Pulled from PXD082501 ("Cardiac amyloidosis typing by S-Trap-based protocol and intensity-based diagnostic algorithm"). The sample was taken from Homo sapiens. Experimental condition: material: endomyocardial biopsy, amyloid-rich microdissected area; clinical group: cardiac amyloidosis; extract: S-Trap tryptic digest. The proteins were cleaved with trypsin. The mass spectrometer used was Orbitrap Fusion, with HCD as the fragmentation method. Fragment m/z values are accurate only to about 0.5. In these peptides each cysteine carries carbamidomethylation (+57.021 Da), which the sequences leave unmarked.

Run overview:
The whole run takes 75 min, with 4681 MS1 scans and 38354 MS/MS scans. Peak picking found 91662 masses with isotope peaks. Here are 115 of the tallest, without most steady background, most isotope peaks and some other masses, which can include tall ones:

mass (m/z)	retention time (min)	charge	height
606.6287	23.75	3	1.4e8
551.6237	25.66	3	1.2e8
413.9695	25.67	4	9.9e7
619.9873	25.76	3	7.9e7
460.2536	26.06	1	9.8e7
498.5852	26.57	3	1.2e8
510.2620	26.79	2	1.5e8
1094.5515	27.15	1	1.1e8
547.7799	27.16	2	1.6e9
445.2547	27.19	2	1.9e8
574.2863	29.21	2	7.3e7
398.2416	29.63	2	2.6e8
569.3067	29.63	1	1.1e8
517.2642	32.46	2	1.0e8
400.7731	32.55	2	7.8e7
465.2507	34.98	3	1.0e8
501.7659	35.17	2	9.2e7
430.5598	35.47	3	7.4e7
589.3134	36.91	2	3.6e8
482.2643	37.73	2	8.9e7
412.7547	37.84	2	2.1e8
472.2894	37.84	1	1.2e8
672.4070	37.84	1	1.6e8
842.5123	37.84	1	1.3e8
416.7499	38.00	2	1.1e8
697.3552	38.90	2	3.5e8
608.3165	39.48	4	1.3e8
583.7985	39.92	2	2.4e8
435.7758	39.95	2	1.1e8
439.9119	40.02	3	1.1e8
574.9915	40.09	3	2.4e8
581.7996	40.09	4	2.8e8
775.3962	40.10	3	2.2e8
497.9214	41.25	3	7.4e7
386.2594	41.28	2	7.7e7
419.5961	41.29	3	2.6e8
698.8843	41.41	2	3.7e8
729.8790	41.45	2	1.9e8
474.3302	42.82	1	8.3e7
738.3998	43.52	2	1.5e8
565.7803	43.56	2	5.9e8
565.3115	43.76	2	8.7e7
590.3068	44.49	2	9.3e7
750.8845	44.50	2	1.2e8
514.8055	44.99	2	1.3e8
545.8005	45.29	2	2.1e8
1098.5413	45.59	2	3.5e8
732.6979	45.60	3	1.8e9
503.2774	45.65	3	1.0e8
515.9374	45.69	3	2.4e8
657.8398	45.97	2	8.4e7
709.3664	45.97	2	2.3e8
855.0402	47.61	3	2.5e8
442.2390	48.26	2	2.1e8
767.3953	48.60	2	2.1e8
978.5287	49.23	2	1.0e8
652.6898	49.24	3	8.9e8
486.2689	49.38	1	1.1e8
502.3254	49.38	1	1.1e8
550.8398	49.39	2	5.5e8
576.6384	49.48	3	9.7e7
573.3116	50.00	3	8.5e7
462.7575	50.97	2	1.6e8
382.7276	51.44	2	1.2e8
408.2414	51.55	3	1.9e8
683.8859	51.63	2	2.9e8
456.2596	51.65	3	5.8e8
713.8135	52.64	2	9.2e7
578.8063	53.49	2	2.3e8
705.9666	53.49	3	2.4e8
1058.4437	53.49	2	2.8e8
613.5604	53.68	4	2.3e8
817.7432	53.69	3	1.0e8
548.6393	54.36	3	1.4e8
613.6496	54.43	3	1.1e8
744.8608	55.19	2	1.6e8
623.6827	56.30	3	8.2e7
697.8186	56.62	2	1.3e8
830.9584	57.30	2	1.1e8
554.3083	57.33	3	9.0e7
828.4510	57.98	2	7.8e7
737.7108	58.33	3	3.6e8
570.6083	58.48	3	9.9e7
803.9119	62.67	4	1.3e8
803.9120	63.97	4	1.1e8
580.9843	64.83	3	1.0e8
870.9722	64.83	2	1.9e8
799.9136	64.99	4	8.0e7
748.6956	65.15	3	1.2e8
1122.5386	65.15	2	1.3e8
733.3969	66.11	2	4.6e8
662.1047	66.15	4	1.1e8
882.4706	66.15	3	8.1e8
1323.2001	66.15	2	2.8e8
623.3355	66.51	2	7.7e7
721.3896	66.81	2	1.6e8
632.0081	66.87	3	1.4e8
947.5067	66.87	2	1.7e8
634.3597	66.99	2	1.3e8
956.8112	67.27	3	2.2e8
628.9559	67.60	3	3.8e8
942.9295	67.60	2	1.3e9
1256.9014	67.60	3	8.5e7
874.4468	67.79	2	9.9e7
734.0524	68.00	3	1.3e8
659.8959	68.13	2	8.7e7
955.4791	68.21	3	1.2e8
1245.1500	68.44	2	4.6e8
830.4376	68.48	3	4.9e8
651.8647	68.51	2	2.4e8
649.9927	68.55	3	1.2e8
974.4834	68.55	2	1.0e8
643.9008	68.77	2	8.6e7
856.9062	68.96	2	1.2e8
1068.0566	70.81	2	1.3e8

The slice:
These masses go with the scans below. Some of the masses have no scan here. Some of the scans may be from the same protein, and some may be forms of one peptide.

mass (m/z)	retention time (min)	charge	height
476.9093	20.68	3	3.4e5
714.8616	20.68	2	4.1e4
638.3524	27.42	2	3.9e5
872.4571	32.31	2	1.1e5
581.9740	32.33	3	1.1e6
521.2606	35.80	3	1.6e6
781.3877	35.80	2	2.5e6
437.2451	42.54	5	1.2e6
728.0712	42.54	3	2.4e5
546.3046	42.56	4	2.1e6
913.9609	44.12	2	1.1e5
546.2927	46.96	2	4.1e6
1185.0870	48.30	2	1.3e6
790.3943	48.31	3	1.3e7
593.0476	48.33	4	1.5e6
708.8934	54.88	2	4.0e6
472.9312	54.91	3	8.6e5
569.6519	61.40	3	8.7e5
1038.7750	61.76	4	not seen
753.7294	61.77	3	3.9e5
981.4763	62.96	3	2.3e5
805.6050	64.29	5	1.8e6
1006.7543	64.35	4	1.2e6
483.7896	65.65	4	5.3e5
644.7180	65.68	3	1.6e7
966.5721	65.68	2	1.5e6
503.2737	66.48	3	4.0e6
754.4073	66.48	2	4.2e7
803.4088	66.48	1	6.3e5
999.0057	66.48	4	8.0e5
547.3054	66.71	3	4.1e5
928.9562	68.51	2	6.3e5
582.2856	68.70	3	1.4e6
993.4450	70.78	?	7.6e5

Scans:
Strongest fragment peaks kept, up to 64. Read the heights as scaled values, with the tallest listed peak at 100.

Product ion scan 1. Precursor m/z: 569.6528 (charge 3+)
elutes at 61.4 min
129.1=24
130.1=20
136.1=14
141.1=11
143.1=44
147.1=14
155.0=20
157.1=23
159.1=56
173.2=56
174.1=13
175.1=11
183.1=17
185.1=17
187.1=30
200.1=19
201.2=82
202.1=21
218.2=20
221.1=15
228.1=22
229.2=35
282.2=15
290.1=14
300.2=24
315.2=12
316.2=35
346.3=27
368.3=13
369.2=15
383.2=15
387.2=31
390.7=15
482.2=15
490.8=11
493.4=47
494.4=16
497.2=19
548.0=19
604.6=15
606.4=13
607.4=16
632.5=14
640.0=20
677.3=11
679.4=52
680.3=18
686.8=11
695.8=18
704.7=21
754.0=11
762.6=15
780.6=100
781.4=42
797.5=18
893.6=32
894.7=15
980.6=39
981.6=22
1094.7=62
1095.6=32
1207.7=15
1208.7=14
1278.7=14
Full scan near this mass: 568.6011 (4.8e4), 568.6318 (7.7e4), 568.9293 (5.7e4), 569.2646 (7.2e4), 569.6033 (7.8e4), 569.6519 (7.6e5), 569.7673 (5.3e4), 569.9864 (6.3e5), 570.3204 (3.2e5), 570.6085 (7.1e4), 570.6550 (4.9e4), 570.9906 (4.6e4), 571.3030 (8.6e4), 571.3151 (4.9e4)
What each peak is: 129.1 [y1-H2O]; 147.1 [y1]; 173.2 [a2]; 183.1 [b2-H2O]; 201.2 [b2]; 282.2 [b3-H2O]; 300.2 [b3]; 346.3 [y3]; 490.8 [y9 2+]; 493.4 [y4]; 494.4 [y4 13C]; 548.0 [y10 2+]; 604.6 [y11 2+]; 640.0 [y12 2+]; 679.4 [y6]; 680.3 [y6 13C]; 704.7 [y13 2+]; 754.0 [y14 2+]; 762.6 [y7-H2O]; 780.6 [y7]; 781.4 [y7 13C]; 797.5 [y15 2+]; 893.6 [y8]; 894.7 [y8 13C]; 980.6 [y9]; 981.6 [y9 13C]; 1094.7 [y10]; 1095.6 [y10 13C]; 1207.7 [y11]; 1208.7 [y11 13C]; 1278.7 [y12]
Call: LSVEALNSLTGEFK(+14.02)GK (prob. 55%) / LSVEALNSLTGEFKGK(+14.02) (prob. 5%)
These differ only in where the modification sits.

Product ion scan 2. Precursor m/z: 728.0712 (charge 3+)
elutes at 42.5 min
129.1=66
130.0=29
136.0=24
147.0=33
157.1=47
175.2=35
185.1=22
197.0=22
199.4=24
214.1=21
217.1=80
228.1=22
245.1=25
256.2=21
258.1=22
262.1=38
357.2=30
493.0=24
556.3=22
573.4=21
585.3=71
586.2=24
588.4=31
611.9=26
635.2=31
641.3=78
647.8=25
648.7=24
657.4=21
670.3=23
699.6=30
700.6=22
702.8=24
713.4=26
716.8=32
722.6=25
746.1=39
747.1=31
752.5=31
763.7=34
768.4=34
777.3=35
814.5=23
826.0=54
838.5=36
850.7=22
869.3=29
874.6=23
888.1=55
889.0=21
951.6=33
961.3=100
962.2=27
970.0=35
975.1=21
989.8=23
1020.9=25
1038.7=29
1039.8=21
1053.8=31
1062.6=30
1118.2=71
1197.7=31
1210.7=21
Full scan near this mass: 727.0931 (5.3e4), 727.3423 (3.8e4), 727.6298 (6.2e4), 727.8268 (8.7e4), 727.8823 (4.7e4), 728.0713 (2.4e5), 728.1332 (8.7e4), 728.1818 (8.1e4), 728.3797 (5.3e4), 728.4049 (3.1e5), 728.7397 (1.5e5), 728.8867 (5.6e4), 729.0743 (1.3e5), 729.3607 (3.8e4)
What each peak is: 129.1 [y1-H2O]; 147.0 [y1]; 228.1 [y2-H2O]; 245.1 [b2-NH3 or y4 2+]; 262.1 [b2]; 357.2 [y3-H2O or y6 2+]; 556.3 [y15 3+]; 585.3 [y5]; 586.2 [y5 13C]; 611.9 [y11 2+]; 641.3 [y18 3+]; 713.4 [y6]; 777.3 [y14 2+]; 850.7 [y7]; 869.3 [y16 2+]; 951.6 [y8]; 961.3 [y18 2+]; 1038.7 [y9]; 1039.8 [y9 13C]
Call: FNPSALKDSALSTHKPIEVK (prob. 99%)

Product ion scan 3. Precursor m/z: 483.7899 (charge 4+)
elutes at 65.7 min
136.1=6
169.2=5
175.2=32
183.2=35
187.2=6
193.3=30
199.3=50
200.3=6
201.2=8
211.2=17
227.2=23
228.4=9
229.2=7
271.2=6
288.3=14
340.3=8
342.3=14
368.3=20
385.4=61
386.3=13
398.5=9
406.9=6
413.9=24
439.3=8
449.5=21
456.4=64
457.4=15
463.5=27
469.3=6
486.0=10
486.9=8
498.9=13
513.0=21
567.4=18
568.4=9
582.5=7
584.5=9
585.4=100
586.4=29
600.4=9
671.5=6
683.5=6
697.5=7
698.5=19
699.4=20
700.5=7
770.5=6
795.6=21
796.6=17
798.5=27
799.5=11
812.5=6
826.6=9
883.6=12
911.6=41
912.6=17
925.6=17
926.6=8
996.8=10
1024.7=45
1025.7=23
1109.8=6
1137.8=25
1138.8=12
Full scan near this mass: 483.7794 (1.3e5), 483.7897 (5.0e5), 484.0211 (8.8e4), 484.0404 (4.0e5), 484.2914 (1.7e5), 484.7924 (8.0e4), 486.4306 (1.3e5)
What each peak is: 175.2 [y1]; 193.3 [y3 2+]; 199.3 [a2]; 227.2 [b2]; 271.2 [y2-NH3]; 288.3 [y2]; 342.3 [b3]; 368.3 [y3-NH3]; 385.4 [y3]; 386.3 [y3 13C]; 398.5 [y7 2+]; 413.9 [b7 2+]; 439.3 [y4-NH3]; 456.4 [y4]; 457.4 [y4 13C]; 463.5 [b8 2+]; 513.0 [b9 2+]; 567.4 [y5-H2O]; 585.4 [y5]; 586.4 [y5 13C]; 698.5 [y6]; 795.6 [y7]; 798.5 [a7]; 826.6 [b7]; 925.6 [b8]; 926.6 [b8 13C]; 1024.7 [b9]; 1025.7 [b9 13C]; 1137.8 [b10]; 1138.8 [b10 13C]
Call: LLDVDNRVVLPIEAPIR (prob. 99%)

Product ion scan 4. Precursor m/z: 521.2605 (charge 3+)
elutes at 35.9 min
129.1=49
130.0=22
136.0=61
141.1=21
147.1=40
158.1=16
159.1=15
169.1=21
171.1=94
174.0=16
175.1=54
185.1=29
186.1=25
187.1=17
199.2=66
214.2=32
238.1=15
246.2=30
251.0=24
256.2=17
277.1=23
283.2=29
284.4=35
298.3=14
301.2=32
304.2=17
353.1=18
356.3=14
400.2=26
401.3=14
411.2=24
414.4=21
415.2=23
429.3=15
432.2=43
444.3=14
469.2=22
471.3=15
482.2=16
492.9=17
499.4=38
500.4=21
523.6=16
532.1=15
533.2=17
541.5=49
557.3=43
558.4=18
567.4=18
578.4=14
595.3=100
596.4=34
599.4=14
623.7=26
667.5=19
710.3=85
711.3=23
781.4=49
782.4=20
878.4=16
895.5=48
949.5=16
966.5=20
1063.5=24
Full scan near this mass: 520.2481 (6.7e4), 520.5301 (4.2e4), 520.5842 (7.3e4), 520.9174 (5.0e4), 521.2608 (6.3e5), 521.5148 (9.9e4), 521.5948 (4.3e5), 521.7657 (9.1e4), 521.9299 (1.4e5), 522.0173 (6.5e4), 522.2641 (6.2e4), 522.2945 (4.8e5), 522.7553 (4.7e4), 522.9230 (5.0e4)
What each peak is: 136.0 [imm. Y]; 171.1 [a2]; 175.1 [y1]; 199.2 [b2]; 298.3 [b3 or y4 2+]; 304.2 [y2]; 415.2 [y3-NH3]; 432.2 [y3]; 471.3 [a5]; 499.4 [b5]; 578.4 [b6-H2O or y4-NH3]; 595.3 [y4]; 667.5 [b7]; 710.3 [y5]; 711.3 [y5 13C]; 781.4 [y6]; 782.4 [y6 13C]; 878.4 [y7-NH3]; 895.5 [y7]; 949.5 [b10-H2O or y8-NH3]; 966.5 [y8]; 1063.5 [y9]
Call: VVVNSPANADYQER (prob. 99%)

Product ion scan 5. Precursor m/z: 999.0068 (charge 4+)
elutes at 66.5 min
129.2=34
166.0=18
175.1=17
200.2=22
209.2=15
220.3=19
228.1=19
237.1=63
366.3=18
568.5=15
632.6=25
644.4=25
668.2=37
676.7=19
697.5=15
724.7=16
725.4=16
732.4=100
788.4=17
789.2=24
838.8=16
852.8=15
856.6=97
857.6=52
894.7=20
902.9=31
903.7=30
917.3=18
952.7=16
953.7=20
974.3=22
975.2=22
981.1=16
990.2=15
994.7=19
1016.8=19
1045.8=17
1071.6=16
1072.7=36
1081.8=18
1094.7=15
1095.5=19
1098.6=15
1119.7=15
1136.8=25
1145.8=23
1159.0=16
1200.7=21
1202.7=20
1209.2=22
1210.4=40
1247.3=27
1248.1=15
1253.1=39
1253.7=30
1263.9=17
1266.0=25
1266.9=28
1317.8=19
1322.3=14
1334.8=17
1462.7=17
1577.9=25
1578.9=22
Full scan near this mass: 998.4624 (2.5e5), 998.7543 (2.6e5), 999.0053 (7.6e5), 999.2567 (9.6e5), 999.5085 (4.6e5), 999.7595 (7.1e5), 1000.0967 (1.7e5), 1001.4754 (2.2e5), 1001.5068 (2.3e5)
What each peak is: 175.1 [y1]; 209.2 [a2]; 237.1 [b2]; 366.3 [b3]; 568.5 [b9 2+]; 632.6 [b10 2+]; 644.4 [y6]; 668.2 [b11 2+]; 788.4 [b13 2+]; 852.8 [b14 2+]; 856.6 [y8]; 857.6 [y8 13C]; 902.9 [y16 2+]; 917.3 [b15 2+]; 952.7 [y17 2+]; 981.1 [b16 2+]; 1016.8 [y18 2+]; 1071.6 [y10]; 1094.7 [b18 2+]; 1159.0 [b19 2+]; 1202.7 [y11]; 1209.2 [y21 2+]; 1253.1 [y32 3+]; 1263.9 [b21-H2O 2+ or b10]; 1266.0 [y22 2+]; 1317.8 [y12]; 1334.8 [b11]; 1462.7 [b12]; 1577.9 [y14]; 1578.9 [y14 13C]
Call: VHEEEIRELQAQLQEQQVQVEMDMSKPDLTAALR via the M+1 peak (prob. 85%)

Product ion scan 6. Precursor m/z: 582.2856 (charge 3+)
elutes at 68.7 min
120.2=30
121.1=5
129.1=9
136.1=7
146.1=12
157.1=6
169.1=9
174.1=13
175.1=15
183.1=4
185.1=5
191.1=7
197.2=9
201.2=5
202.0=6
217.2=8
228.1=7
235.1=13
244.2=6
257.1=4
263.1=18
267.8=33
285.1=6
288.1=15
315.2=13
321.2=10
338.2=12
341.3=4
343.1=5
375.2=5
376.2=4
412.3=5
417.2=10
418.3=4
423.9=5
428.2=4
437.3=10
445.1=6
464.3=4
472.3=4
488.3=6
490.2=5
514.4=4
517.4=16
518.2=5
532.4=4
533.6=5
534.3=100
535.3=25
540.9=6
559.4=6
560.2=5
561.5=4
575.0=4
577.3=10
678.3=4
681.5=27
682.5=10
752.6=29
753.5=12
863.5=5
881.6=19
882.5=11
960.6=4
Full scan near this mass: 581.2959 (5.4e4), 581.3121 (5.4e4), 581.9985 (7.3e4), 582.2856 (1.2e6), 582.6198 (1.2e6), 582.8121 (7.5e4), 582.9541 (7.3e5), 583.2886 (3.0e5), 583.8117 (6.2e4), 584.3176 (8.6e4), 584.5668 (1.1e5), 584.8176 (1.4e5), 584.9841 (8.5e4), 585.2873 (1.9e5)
What each peak is: 120.2 [imm. F]; 136.1 [imm. Y]; 157.1 [y1-H2O]; 175.1 [y1]; 235.1 [a2]; 263.1 [b2]; 267.8 [y4 2+]; 321.2 [y2-NH3]; 338.2 [y2]; 341.3 [y5 2+]; 437.3 [y3]; 472.3 [b4-H2O]; 488.3 [b8-H2O 2+]; 490.2 [b4]; 517.4 [y4-NH3]; 518.2 [y4-NH3 13C]; 534.3 [y4]; 535.3 [y4 13C]; 559.4 [b5-H2O]; 577.3 [b5]; 681.5 [y5]; 682.5 [y5 13C]; 752.6 [y6]; 753.5 [y6 13C]; 863.5 [y7-H2O]; 881.6 [y7]; 882.5 [y7 13C]
Call: FDLNSPW(+3.99)EAFPVYR (prob. 85%)

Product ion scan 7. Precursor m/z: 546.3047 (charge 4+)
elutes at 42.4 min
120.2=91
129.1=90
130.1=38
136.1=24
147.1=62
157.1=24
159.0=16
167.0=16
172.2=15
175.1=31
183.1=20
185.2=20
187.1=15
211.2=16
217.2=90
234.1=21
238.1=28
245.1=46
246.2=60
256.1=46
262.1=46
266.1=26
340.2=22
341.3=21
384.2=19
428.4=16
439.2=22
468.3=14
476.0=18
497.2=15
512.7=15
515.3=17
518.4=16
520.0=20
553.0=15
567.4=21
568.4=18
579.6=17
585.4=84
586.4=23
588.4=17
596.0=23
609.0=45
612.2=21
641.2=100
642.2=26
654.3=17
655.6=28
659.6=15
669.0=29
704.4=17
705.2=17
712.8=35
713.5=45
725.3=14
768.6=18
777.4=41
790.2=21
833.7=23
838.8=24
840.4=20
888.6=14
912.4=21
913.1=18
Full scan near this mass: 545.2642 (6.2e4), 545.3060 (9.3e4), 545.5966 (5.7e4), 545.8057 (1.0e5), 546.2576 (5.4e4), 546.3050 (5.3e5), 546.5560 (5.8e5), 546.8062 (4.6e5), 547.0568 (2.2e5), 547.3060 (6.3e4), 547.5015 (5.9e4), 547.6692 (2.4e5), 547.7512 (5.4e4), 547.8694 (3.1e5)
Same neutral mass as scan 2, in a different charge state and at about the same time. Shared peaks include scan 2's b2, y1, y5, y6, y11 2+, y14 2+ and y18 3+.
What each peak is: 120.2 [imm. F]; 129.1 [y1-H2O]; 147.1 [y1]; 234.1 [a2]; 245.1 [b2-NH3 or y4 2+]; 246.2 [y2]; 262.1 [b2]; 520.0 [y9 2+]; 567.4 [y5-H2O or y10-H2O 2+]; 585.4 [y5]; 586.4 [y5 13C]; 609.0 [y17 3+]; 612.2 [y11 2+]; 641.2 [y18 3+]; 655.6 [y12 2+]; 712.8 [y13 2+]; 713.5 [y6]; 777.4 [y14 2+]; 833.7 [y15 2+]; 912.4 [y17 2+]
Call: FNPSALKDSALSTHKPIEVK (prob. 99%)

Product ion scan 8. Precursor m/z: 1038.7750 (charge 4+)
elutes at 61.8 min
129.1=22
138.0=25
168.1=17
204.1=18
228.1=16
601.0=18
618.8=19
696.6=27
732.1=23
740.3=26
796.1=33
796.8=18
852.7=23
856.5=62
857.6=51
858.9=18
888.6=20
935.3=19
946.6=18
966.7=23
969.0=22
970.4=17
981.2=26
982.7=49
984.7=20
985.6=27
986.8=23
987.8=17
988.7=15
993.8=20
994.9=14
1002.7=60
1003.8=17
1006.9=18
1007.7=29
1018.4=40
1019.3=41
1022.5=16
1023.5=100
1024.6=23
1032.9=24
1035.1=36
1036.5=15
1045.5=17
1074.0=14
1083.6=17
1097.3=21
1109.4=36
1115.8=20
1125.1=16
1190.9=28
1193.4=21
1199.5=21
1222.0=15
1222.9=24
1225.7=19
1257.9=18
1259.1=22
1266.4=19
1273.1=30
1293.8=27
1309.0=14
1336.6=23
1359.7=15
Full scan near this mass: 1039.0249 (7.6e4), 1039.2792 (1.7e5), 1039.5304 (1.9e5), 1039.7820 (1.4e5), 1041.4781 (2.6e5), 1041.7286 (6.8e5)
What each peak is: 228.1 [b2]; 696.6 [b11 2+]; 796.1 [b13 2+]; 852.7 [b14 2+]; 856.5 [y8]; 981.2 [b16 2+]; 984.7 [y9]; 1023.5 [y18-H2O 2+]; 1032.9 [y18 2+]; 1045.5 [b17 2+]; 1109.4 [b18 2+]; 1222.9 [b20 2+]
Call: KVHEEEIRELQAQLQEQQVQVEM(+15.99)DM(+15.99)SKPDLTAALR (prob. 90%)

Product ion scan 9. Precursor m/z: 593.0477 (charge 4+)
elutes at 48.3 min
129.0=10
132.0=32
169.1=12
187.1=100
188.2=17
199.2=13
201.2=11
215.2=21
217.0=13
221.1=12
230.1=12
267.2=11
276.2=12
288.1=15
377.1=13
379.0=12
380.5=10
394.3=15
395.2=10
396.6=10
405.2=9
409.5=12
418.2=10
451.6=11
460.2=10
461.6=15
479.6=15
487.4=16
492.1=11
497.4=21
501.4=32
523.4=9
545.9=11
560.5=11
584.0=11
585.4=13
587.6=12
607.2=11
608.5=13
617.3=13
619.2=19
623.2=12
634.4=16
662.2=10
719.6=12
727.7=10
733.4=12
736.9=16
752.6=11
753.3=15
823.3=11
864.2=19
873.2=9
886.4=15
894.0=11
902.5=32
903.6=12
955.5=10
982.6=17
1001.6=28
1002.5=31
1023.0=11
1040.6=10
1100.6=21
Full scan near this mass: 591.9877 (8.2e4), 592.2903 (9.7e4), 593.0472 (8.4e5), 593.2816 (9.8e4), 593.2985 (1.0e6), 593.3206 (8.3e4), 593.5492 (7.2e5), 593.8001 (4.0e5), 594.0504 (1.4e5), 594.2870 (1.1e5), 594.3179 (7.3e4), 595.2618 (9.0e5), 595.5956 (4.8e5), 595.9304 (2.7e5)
What each peak is: 132.0 [y1]; 187.1 [a2]; 215.2 [b2]; 497.4 [y4]; 501.4 [b9 2+]; 753.3 [y6]; 873.2 [b16 2+]; 902.5 [b8]; 903.6 [b8 13C]; 982.6 [y8]; 1001.6 [b9]; 1100.6 [b10]
Call: TIETRDGEVVSEATQQQHEVL (prob. 90%)

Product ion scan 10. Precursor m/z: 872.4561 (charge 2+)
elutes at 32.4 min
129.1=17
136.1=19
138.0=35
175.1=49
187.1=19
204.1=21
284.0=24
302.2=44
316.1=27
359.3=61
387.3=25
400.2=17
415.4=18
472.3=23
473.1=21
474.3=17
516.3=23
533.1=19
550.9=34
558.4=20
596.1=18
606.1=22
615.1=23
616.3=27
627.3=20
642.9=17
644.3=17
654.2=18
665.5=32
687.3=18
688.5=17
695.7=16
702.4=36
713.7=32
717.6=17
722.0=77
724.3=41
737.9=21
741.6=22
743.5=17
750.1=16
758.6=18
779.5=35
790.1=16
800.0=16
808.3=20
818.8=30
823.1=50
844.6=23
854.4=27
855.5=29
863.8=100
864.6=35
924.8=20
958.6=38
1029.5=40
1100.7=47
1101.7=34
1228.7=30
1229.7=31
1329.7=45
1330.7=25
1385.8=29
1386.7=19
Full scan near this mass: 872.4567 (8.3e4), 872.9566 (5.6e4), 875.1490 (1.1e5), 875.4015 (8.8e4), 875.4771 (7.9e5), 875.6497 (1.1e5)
What each peak is: 175.1 [y1]; 187.1 [b2]; 302.2 [b3]; 359.3 [y3]; 387.3 [a4]; 415.4 [b4]; 474.3 [y4]; 516.3 [b5]; 550.9 [y10 2+]; 615.1 [y11 2+]; 627.3 [b6-NH3]; 644.3 [b6]; 665.5 [y12 2+]; 702.4 [y6]; 722.0 [y13 2+]; 779.5 [y14 2+]; 823.1 [y15 2+]; 844.6 [y7]; 863.8 [precursor-H2O 2+]; 958.6 [y8]; 1029.5 [y9]; 1100.7 [y10]; 1101.7 [y10 13C]; 1228.7 [y11]; 1329.7 [y12]; 1330.7 [y12 13C]; 1385.8 [b13]; 1386.7 [b13 13C]
Call: VSDLTQAANK(+14.02)NNDALR (prob. 90%)

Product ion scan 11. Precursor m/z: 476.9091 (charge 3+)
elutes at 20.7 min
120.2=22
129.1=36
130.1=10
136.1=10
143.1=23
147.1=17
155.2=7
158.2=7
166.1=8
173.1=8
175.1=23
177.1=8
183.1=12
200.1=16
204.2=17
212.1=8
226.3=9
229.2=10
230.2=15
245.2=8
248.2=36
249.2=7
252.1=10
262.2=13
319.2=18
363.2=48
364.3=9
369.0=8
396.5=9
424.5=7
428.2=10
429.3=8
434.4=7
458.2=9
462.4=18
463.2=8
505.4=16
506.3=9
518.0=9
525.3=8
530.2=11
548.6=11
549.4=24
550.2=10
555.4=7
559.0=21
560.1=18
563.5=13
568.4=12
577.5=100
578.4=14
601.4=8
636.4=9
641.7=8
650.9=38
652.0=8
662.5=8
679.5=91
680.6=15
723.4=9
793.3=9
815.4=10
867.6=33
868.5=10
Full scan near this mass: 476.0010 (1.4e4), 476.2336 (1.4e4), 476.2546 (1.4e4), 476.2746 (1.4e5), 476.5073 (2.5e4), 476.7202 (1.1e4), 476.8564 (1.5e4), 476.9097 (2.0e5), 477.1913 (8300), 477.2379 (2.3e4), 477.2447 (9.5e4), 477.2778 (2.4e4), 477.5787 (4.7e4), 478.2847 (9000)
What each peak is: 120.2 [imm. F]; 129.1 [b2]; 158.2 [y1-NH3]; 175.1 [y1]; 245.2 [y2-NH3]; 248.2 [a3]; 262.2 [y2]; 363.2 [y3]; 364.3 [y3 13C]; 462.4 [y4]; 505.4 [y10 2+]; 549.4 [y5]; 550.2 [y5 13C]; 577.5 [y12 2+]; 601.4 [b7-H2O]; 636.4 [y6]; 650.9 [y13 2+]; 679.5 [y14 2+]; 723.4 [y7]; 867.6 [y9]; 868.5 [y9 13C]
Call: AGFGSK(+14.02)GSSSSVTSR (prob. 90%)

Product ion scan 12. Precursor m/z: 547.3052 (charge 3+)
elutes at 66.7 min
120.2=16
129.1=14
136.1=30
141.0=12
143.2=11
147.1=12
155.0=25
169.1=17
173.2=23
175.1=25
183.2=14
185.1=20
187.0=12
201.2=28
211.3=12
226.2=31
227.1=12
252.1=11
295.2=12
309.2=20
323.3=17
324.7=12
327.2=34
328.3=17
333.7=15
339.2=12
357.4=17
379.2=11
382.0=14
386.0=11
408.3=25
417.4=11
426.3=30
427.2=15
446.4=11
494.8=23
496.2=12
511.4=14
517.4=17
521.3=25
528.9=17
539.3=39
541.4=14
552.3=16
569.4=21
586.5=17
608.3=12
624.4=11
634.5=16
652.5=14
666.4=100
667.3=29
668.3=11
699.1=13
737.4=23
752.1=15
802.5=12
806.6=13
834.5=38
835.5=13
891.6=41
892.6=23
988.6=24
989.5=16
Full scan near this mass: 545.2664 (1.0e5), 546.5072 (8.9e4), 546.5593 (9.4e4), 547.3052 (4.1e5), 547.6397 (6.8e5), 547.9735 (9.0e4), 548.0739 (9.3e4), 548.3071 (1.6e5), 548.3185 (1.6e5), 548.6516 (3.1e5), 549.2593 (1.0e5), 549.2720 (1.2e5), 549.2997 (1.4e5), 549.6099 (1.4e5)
What each peak is: 120.2 [imm. F]; 175.1 [y1]; 226.2 [b2]; 309.2 [b3-H2O]; 327.2 [b3]; 333.7 [y5 2+]; 379.2 [y3]; 408.3 [b4-H2O]; 426.3 [b4]; 446.4 [y8 2+]; 494.8 [y9 2+]; 511.4 [a5]; 521.3 [b5-H2O]; 539.3 [b5]; 541.4 [precursor-H2O 3+]; 552.3 [y4-NH3]; 569.4 [y4]; 634.5 [b6-H2O]; 652.5 [b6]; 666.4 [y5]; 667.3 [y5 13C]; 737.4 [y6]; 806.6 [b8]; 834.5 [y7]; 835.5 [y7 13C]; 891.6 [y8]; 892.6 [y8 13C]; 988.6 [y9]; 989.5 [y9 13C]
Call: PQTVILPGPAPW(+3.99)GFR (prob. 90%)

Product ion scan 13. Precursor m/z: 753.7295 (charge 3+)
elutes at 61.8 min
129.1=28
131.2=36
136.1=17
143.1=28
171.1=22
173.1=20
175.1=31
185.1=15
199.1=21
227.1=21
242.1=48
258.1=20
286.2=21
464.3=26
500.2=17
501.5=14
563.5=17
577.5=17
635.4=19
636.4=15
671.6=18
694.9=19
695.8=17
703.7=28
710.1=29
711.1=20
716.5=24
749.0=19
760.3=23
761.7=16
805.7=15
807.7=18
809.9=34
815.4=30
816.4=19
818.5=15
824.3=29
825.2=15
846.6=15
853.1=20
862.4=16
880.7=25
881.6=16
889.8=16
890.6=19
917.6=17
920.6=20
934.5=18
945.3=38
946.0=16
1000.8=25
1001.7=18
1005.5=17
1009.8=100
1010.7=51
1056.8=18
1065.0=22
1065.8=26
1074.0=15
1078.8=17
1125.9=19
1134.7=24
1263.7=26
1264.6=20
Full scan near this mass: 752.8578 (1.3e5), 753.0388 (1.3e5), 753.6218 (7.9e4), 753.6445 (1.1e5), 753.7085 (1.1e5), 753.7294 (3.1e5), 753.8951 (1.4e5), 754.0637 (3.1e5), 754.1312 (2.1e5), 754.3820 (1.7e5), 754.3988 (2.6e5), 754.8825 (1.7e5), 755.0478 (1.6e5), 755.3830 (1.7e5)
What each peak is: 175.1 [y1]; 242.1 [b2]; 464.3 [y4]; 500.2 [b4]; 563.5 [b9 2+]; 703.7 [y12 2+]; 880.7 [y15 2+]; 934.5 [y8]; 945.3 [y16 2+]; 1005.5 [y9]; 1009.8 [y17 2+]; 1263.7 [y11]; 1264.6 [y11 13C]
Call: LQEEIQLK(+14.02)EEAENNLAAFR (prob. 85%)

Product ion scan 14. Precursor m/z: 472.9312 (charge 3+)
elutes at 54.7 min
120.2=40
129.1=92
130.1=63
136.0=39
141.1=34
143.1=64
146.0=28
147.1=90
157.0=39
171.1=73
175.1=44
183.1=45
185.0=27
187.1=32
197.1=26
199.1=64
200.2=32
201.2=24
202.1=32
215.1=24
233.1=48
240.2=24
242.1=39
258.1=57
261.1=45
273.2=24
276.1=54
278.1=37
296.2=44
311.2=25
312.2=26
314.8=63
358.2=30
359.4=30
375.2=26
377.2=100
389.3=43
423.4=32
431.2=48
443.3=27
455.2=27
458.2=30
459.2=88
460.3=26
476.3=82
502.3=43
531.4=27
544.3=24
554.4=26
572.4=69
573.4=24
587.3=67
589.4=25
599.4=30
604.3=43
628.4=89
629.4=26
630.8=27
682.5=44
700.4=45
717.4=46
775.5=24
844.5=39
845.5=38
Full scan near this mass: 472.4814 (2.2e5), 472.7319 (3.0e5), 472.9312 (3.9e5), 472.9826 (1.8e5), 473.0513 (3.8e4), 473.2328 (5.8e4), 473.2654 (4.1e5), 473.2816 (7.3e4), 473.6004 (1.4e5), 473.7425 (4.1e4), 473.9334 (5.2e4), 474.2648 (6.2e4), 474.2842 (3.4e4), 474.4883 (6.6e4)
What each peak is: 129.1 [y1-H2O]; 136.0 [imm. Y]; 147.1 [y1]; 171.1 [a2]; 199.1 [b2]; 276.1 [y2]; 296.2 [b3]; 359.4 [y6 2+]; 377.2 [y3]; 423.4 [y7 2+]; 458.2 [y4-H2O]; 459.2 [b4]; 460.3 [b4 13C]; 476.3 [y4]; 544.3 [a5]; 554.4 [b5-H2O]; 572.4 [b5]; 573.4 [b5 13C]; 604.3 [y5]; 700.4 [b6]; 717.4 [y6]
Call: TPPYLQLQVTEK (prob. 99%)

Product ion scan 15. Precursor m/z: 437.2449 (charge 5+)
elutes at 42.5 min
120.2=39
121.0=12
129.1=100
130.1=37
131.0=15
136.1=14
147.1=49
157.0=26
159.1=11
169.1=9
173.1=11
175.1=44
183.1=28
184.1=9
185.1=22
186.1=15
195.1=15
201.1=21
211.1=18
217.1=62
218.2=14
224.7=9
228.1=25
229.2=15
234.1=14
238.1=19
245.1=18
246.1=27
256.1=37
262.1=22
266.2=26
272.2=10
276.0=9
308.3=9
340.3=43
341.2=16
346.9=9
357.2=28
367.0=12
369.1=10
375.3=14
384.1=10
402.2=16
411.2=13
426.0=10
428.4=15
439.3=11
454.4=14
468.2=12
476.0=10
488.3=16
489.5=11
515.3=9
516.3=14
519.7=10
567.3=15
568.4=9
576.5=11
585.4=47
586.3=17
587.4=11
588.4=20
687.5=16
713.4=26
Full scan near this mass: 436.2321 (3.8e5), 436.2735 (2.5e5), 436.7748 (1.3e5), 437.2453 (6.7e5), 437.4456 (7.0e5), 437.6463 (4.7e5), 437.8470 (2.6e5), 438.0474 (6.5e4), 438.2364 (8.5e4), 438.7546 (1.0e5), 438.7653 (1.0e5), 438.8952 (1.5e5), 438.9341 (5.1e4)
Same neutral mass as scan 7, in a different charge state and at about the same time. Recurring here: that scan's b2, y1, y2, y5 and y6.
What each peak is: 129.1 [y1-H2O]; 147.1 [y1]; 228.1 [y2-H2O]; 234.1 [a2]; 245.1 [b2-NH3]; 246.1 [y2]; 262.1 [b2]; 357.2 [y3-H2O or y6 2+]; 375.3 [y3]; 488.3 [y4]; 516.3 [b10 2+]; 567.3 [y5-H2O or y10-H2O 2+]; 576.5 [y10 2+]; 585.4 [y5]; 586.3 [y5 13C]; 713.4 [y6]
Call: FNPSALKDSALSTHKPIEVK (prob. 99%)

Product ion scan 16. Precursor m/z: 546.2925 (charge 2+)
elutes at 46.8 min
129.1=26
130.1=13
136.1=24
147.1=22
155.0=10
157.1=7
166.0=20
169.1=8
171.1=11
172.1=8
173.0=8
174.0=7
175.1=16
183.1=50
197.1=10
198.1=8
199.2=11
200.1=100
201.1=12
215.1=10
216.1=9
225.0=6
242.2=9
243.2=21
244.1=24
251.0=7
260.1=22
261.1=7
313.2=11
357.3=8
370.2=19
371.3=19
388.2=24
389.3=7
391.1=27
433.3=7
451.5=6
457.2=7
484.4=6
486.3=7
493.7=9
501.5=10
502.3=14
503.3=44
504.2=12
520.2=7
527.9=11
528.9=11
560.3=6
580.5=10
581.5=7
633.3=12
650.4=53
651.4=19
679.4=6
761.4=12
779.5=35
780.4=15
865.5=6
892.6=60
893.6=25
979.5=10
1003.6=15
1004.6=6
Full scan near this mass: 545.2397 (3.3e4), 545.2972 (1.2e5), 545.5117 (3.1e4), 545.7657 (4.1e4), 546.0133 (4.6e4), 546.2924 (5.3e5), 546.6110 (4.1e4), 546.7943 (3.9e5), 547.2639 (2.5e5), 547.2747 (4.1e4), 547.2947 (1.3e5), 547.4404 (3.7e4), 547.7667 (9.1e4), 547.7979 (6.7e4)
What each peak is: -
Call: not identified

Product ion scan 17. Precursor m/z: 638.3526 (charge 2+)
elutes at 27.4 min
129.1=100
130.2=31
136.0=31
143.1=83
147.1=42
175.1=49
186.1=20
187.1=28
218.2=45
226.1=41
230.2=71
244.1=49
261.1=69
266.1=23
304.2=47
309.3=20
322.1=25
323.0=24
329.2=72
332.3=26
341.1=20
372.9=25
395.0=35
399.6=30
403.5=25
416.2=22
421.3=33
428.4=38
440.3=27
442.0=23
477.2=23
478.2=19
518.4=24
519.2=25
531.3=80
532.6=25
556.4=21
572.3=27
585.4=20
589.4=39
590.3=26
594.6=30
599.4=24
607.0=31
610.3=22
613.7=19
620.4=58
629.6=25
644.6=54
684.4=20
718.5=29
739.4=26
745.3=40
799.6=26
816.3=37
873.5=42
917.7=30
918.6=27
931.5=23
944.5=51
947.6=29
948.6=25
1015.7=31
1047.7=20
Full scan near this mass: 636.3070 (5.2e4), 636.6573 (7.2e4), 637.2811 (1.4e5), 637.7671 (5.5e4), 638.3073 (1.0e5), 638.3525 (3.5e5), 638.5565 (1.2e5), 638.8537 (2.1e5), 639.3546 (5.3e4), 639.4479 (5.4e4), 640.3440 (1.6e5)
What each peak is: 129.1 [y1-H2O]; 147.1 [y1]; 230.2 [b2]; 261.1 [y2]; 329.2 [b3]; 332.3 [y3]; 416.2 [b4]; 531.3 [y5 or b5]; 629.6 [precursor-H2O 2+]; 745.3 [y7]; 873.5 [b8]; 944.5 [b9]; 947.6 [y9]; 1015.7 [b10]
Call: SK(+14.02)VSDLTQAANK (prob. 90%)

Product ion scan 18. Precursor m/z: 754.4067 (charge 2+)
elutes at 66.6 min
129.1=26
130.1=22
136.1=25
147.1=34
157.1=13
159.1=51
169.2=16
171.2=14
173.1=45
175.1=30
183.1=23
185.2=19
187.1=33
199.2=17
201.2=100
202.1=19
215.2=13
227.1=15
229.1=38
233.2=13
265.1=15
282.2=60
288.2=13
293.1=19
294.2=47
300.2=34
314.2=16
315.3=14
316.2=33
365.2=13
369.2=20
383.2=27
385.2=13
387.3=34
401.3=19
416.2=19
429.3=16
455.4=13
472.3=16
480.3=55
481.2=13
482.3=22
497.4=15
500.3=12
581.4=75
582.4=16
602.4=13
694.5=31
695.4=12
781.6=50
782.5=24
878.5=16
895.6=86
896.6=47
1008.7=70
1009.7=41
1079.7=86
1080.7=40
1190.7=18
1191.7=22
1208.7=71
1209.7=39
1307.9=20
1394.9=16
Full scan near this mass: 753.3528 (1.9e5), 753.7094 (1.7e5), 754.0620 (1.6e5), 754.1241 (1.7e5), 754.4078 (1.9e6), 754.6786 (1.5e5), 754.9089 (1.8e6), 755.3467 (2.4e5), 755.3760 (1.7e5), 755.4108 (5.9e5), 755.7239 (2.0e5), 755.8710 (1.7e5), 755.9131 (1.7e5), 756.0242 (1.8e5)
What each peak is: 147.1 [y1]; 173.1 [a2]; 183.1 [b2-H2O]; 201.2 [b2]; 282.2 [b3-H2O]; 294.2 [y2]; 300.2 [b3]; 401.3 [a4]; 429.3 [b4]; 472.3 [a5]; 480.3 [y4]; 481.2 [y4 13C]; 482.3 [b5-H2O]; 500.3 [b5]; 581.4 [y5]; 582.4 [y5 13C]; 694.5 [y6]; 695.4 [y6 13C]; 781.6 [y7]; 782.5 [y7 13C]; 878.5 [y8-NH3]; 895.6 [y8]; 896.6 [y8 13C]; 1008.7 [y9]; 1009.7 [y9 13C]; 1079.7 [y10]; 1080.7 [y10 13C]; 1190.7 [y11-H2O]; 1191.7 [y11-NH3]; 1208.7 [y11]; 1209.7 [y11 13C]; 1307.9 [y12]; 1394.9 [y13]
Call: LSVEALNSLTGEFK (prob. 99%)

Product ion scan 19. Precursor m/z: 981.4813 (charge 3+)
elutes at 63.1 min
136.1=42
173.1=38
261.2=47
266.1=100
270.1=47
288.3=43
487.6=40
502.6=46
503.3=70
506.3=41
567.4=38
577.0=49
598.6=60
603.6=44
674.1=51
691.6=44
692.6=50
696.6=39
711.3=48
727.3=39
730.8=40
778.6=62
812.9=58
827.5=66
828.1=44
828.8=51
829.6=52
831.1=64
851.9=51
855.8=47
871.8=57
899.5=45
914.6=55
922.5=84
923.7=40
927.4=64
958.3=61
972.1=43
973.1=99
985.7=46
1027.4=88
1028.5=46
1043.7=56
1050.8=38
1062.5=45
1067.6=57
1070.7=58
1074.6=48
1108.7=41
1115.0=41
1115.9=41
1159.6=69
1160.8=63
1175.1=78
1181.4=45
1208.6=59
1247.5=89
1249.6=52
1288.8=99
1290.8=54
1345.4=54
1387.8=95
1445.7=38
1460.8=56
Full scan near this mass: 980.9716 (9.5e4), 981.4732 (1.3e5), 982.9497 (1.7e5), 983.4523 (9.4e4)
What each peak is: 136.1 [imm. Y]; 266.1 [b3]; 288.3 [y2]; 503.3 [y5]; 778.6 [b13 2+]; 828.1 [b14 2+]; 914.6 [y9]; 1050.8 [y19 2+]; 1074.6 [y10]; 1288.8 [y12]; 1290.8 [y22 2+]; 1387.8 [y13]
Call: AGHPFM(+15.99)WNQHLGYVLTCPSNLGTGLR (prob. 98%)

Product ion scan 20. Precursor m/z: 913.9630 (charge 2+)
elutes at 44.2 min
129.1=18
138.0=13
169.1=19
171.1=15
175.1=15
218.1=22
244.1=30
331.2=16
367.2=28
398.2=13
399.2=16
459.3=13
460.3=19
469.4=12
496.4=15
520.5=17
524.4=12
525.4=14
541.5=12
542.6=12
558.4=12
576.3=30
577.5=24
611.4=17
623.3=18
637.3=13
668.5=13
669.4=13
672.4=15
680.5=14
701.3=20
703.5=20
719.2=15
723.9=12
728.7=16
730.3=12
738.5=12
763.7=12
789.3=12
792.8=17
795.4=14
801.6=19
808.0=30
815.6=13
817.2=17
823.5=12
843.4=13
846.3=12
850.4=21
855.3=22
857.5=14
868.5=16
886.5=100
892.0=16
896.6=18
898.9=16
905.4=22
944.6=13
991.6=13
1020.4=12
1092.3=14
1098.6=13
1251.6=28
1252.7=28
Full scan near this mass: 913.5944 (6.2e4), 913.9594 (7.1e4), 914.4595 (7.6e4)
What each peak is: -
Call: unknown

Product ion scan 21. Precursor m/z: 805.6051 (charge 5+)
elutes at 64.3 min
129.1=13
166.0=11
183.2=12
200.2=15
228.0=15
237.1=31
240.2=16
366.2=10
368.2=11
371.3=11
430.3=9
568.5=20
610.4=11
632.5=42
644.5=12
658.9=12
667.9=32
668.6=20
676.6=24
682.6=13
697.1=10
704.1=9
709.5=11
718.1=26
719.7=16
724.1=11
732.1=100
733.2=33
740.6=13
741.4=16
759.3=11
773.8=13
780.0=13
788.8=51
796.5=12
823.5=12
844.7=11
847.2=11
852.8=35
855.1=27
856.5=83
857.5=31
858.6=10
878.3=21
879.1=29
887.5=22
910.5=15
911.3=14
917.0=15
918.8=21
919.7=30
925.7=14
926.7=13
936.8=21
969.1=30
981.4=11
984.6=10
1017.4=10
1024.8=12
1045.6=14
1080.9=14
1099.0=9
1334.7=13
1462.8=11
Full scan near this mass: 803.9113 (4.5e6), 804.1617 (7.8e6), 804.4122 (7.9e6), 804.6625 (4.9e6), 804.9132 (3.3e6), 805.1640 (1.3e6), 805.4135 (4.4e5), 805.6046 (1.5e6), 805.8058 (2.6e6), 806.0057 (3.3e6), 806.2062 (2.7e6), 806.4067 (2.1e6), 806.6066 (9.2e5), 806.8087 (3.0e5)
Relative to scan 8, the neutral mass is about 128.08 Da lighter. Recurring here: scan 8's y8 and y9. Moved by the same mass, divided by the ion's charge: that scan's b11 2+ to 632.5 (b10 2+ here), b13 2+ to 732.1 (b12 2+ here), b14 2+ to 788.8 (b13 2+ here), b16 2+ to 917.0 (b15 2+ here).
What each peak is: 237.1 [b2]; 366.2 [b3]; 430.3 [y4]; 568.5 [b9 2+]; 632.5 [b10 2+]; 644.5 [y6]; 667.9 [b11 2+]; 732.1 [b12 2+]; 759.3 [y7]; 788.8 [b13 2+]; 852.8 [b14 2+]; 855.1 [y15 2+ or y22 3+]; 856.5 [y8]; 857.5 [y8 13C]; 917.0 [b15 2+]; 984.6 [y9]; 1334.7 [b11]; 1462.8 [b12]
Call: VHEEEIRELQAQLQEQQVQVEM(+15.99)DM(+15.99)SKPDLTAALR (prob. 99%)

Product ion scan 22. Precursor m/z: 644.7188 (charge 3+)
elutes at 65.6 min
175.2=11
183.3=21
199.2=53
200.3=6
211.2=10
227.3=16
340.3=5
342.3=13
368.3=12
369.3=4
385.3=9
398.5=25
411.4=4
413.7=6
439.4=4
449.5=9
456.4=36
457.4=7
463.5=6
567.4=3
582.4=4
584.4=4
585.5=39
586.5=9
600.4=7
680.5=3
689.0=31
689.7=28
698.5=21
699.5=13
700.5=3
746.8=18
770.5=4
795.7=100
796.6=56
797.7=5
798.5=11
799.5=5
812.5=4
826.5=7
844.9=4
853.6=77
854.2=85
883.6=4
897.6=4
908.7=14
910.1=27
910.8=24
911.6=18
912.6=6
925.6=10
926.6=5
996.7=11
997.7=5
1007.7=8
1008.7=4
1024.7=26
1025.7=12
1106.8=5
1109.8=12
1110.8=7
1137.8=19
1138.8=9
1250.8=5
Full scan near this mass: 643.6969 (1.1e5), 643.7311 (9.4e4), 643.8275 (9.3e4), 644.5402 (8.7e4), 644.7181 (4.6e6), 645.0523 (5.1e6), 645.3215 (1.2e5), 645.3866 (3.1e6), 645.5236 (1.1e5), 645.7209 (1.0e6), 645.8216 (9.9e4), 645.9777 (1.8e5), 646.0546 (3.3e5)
Same neutral mass as scan 3, in a different charge state and at about the same time. The peaks in common include scan 3's b10, y1, y3, y4, y5, y6, y7 and y7 2+.
What each peak is: 175.2 [y1]; 199.2 [a2]; 227.3 [b2]; 342.3 [b3]; 368.3 [y3-NH3]; 369.3 [y3-NH3 13C]; 385.3 [y3]; 398.5 [y7 2+]; 439.4 [y4-NH3]; 456.4 [y4]; 457.4 [y4 13C]; 463.5 [b8 2+]; 567.4 [y5-H2O]; 585.5 [y5]; 586.5 [y5 13C]; 689.0 [y12 2+]; 698.5 [y6]; 746.8 [y13 2+]; 795.7 [y7]; 796.6 [y7 13C]; 798.5 [a7]; 826.5 [b7]; 853.6 [y15 2+]; 908.7 [y8]; 910.1 [y16 2+]; 925.6 [b8]; 926.6 [b8 13C]; 1007.7 [y9]; 1008.7 [y9 13C]; 1024.7 [b9]; 1025.7 [b9 13C]; 1106.8 [y10]; 1137.8 [b10]; 1138.8 [b10 13C]
Call: LLDVDNRVVLPIEAPIR (prob. 99%)

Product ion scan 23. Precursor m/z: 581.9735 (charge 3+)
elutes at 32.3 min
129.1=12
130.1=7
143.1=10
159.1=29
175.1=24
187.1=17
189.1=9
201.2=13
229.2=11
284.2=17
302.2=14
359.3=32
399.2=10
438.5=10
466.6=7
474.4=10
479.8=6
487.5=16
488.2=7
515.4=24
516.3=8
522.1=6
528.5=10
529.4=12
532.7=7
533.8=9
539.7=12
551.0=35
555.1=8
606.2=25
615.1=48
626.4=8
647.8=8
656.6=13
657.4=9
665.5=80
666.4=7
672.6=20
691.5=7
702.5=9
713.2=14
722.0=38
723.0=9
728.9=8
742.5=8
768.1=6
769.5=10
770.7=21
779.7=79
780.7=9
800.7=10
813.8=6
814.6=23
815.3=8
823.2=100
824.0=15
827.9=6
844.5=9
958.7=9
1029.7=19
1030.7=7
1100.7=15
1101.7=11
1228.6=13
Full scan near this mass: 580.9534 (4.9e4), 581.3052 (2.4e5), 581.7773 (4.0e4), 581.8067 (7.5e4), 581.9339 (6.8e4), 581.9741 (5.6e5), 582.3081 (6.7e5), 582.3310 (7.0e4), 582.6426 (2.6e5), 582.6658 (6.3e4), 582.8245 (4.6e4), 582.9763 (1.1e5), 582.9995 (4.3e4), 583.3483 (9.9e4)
What each peak is: -
Call: none found

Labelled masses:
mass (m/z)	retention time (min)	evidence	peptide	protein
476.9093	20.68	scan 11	AGFGSK(+14.02)GSSSSVTSR	DES
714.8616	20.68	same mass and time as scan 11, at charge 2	AGFGSK(+14.02)GSSSSVTSR	DES
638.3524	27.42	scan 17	SK(+14.02)VSDLTQAANK	DES
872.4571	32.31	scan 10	VSDLTQAANK(+14.02)NNDALR	DES
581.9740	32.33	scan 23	not assigned	-
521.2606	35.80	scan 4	VVVNSPANADYQER	LDB3
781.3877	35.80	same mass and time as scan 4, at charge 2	VVVNSPANADYQER	LDB3
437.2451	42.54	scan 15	FNPSALKDSALSTHKPIEVK	LDB3 (or a close relative)
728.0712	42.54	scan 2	FNPSALKDSALSTHKPIEVK	LDB3 (or a close relative)
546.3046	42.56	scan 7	FNPSALKDSALSTHKPIEVK	LDB3 (or a close relative)
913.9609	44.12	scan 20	not assigned	-
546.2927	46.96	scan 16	not assigned	-
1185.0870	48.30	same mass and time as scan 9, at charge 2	TIETRDGEVVSEATQQQHEVL	DES
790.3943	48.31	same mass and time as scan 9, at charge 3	TIETRDGEVVSEATQQQHEVL	DES
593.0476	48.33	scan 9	TIETRDGEVVSEATQQQHEVL	DES
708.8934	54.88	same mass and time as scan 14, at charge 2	TPPYLQLQVTEK	LAMA5
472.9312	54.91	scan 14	TPPYLQLQVTEK	LAMA5
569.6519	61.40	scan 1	LSVEALNSLTGEFK(+14.02)GK (uncertain)	CKM, if the peptide is right
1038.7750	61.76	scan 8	KVHEEEIRELQAQLQEQQVQVEM(+15.99)DM(+15.99)SKPDLTAALR	DES
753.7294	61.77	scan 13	LQEEIQLK(+14.02)EEAENNLAAFR	DES
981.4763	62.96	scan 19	AGHPFM(+15.99)WNQHLGYVLTCPSNLGTGLR	CKM
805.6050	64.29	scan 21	VHEEEIRELQAQLQEQQVQVEM(+15.99)DM(+15.99)SKPDLTAALR	DES
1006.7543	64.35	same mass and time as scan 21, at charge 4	VHEEEIRELQAQLQEQQVQVEM(+15.99)DM(+15.99)SKPDLTAALR	DES
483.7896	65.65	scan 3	LLDVDNRVVLPIEAPIR	MT-CO2
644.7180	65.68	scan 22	LLDVDNRVVLPIEAPIR	MT-CO2
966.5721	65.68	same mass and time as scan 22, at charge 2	LLDVDNRVVLPIEAPIR	MT-CO2
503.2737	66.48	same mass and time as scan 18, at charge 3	LSVEALNSLTGEFK	CKM
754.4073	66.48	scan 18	LSVEALNSLTGEFK	CKM
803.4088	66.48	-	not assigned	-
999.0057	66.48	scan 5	VHEEEIRELQAQLQEQQVQVEMDMSKPDLTAALR via the M+1 peak	DES
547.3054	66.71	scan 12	PQTVILPGPAPW(+3.99)GFR	PDLIM3 (or a close relative)
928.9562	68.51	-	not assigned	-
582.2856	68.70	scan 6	FDLNSPW(+3.99)EAFPVYR	NDUFS3
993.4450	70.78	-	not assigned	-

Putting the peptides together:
- Scans 2, 4, 7 and 15: 2 peptides of Isoform 2 of LIM domain-binding protein 3 (LDB3, O75112-2). These scans cover residues 108-141 of its 617 residues. 1 of the peptides could also come from a close relative.
- Scans 5, 8, 9, 10, 11, 13, 17 and 21: 7 peptides of Desmin (DES, P17661). These scans cover residues 38-52, 194-212, 241-275, 298-315 and 450-470 of its 470 residues.
- Scans 18 and 19: 2 peptides of Creatine kinase M-type (CKM, P06732). These scans cover residues 157-170 and 267-292 of its 381 residues. Scan 1 may belong here too.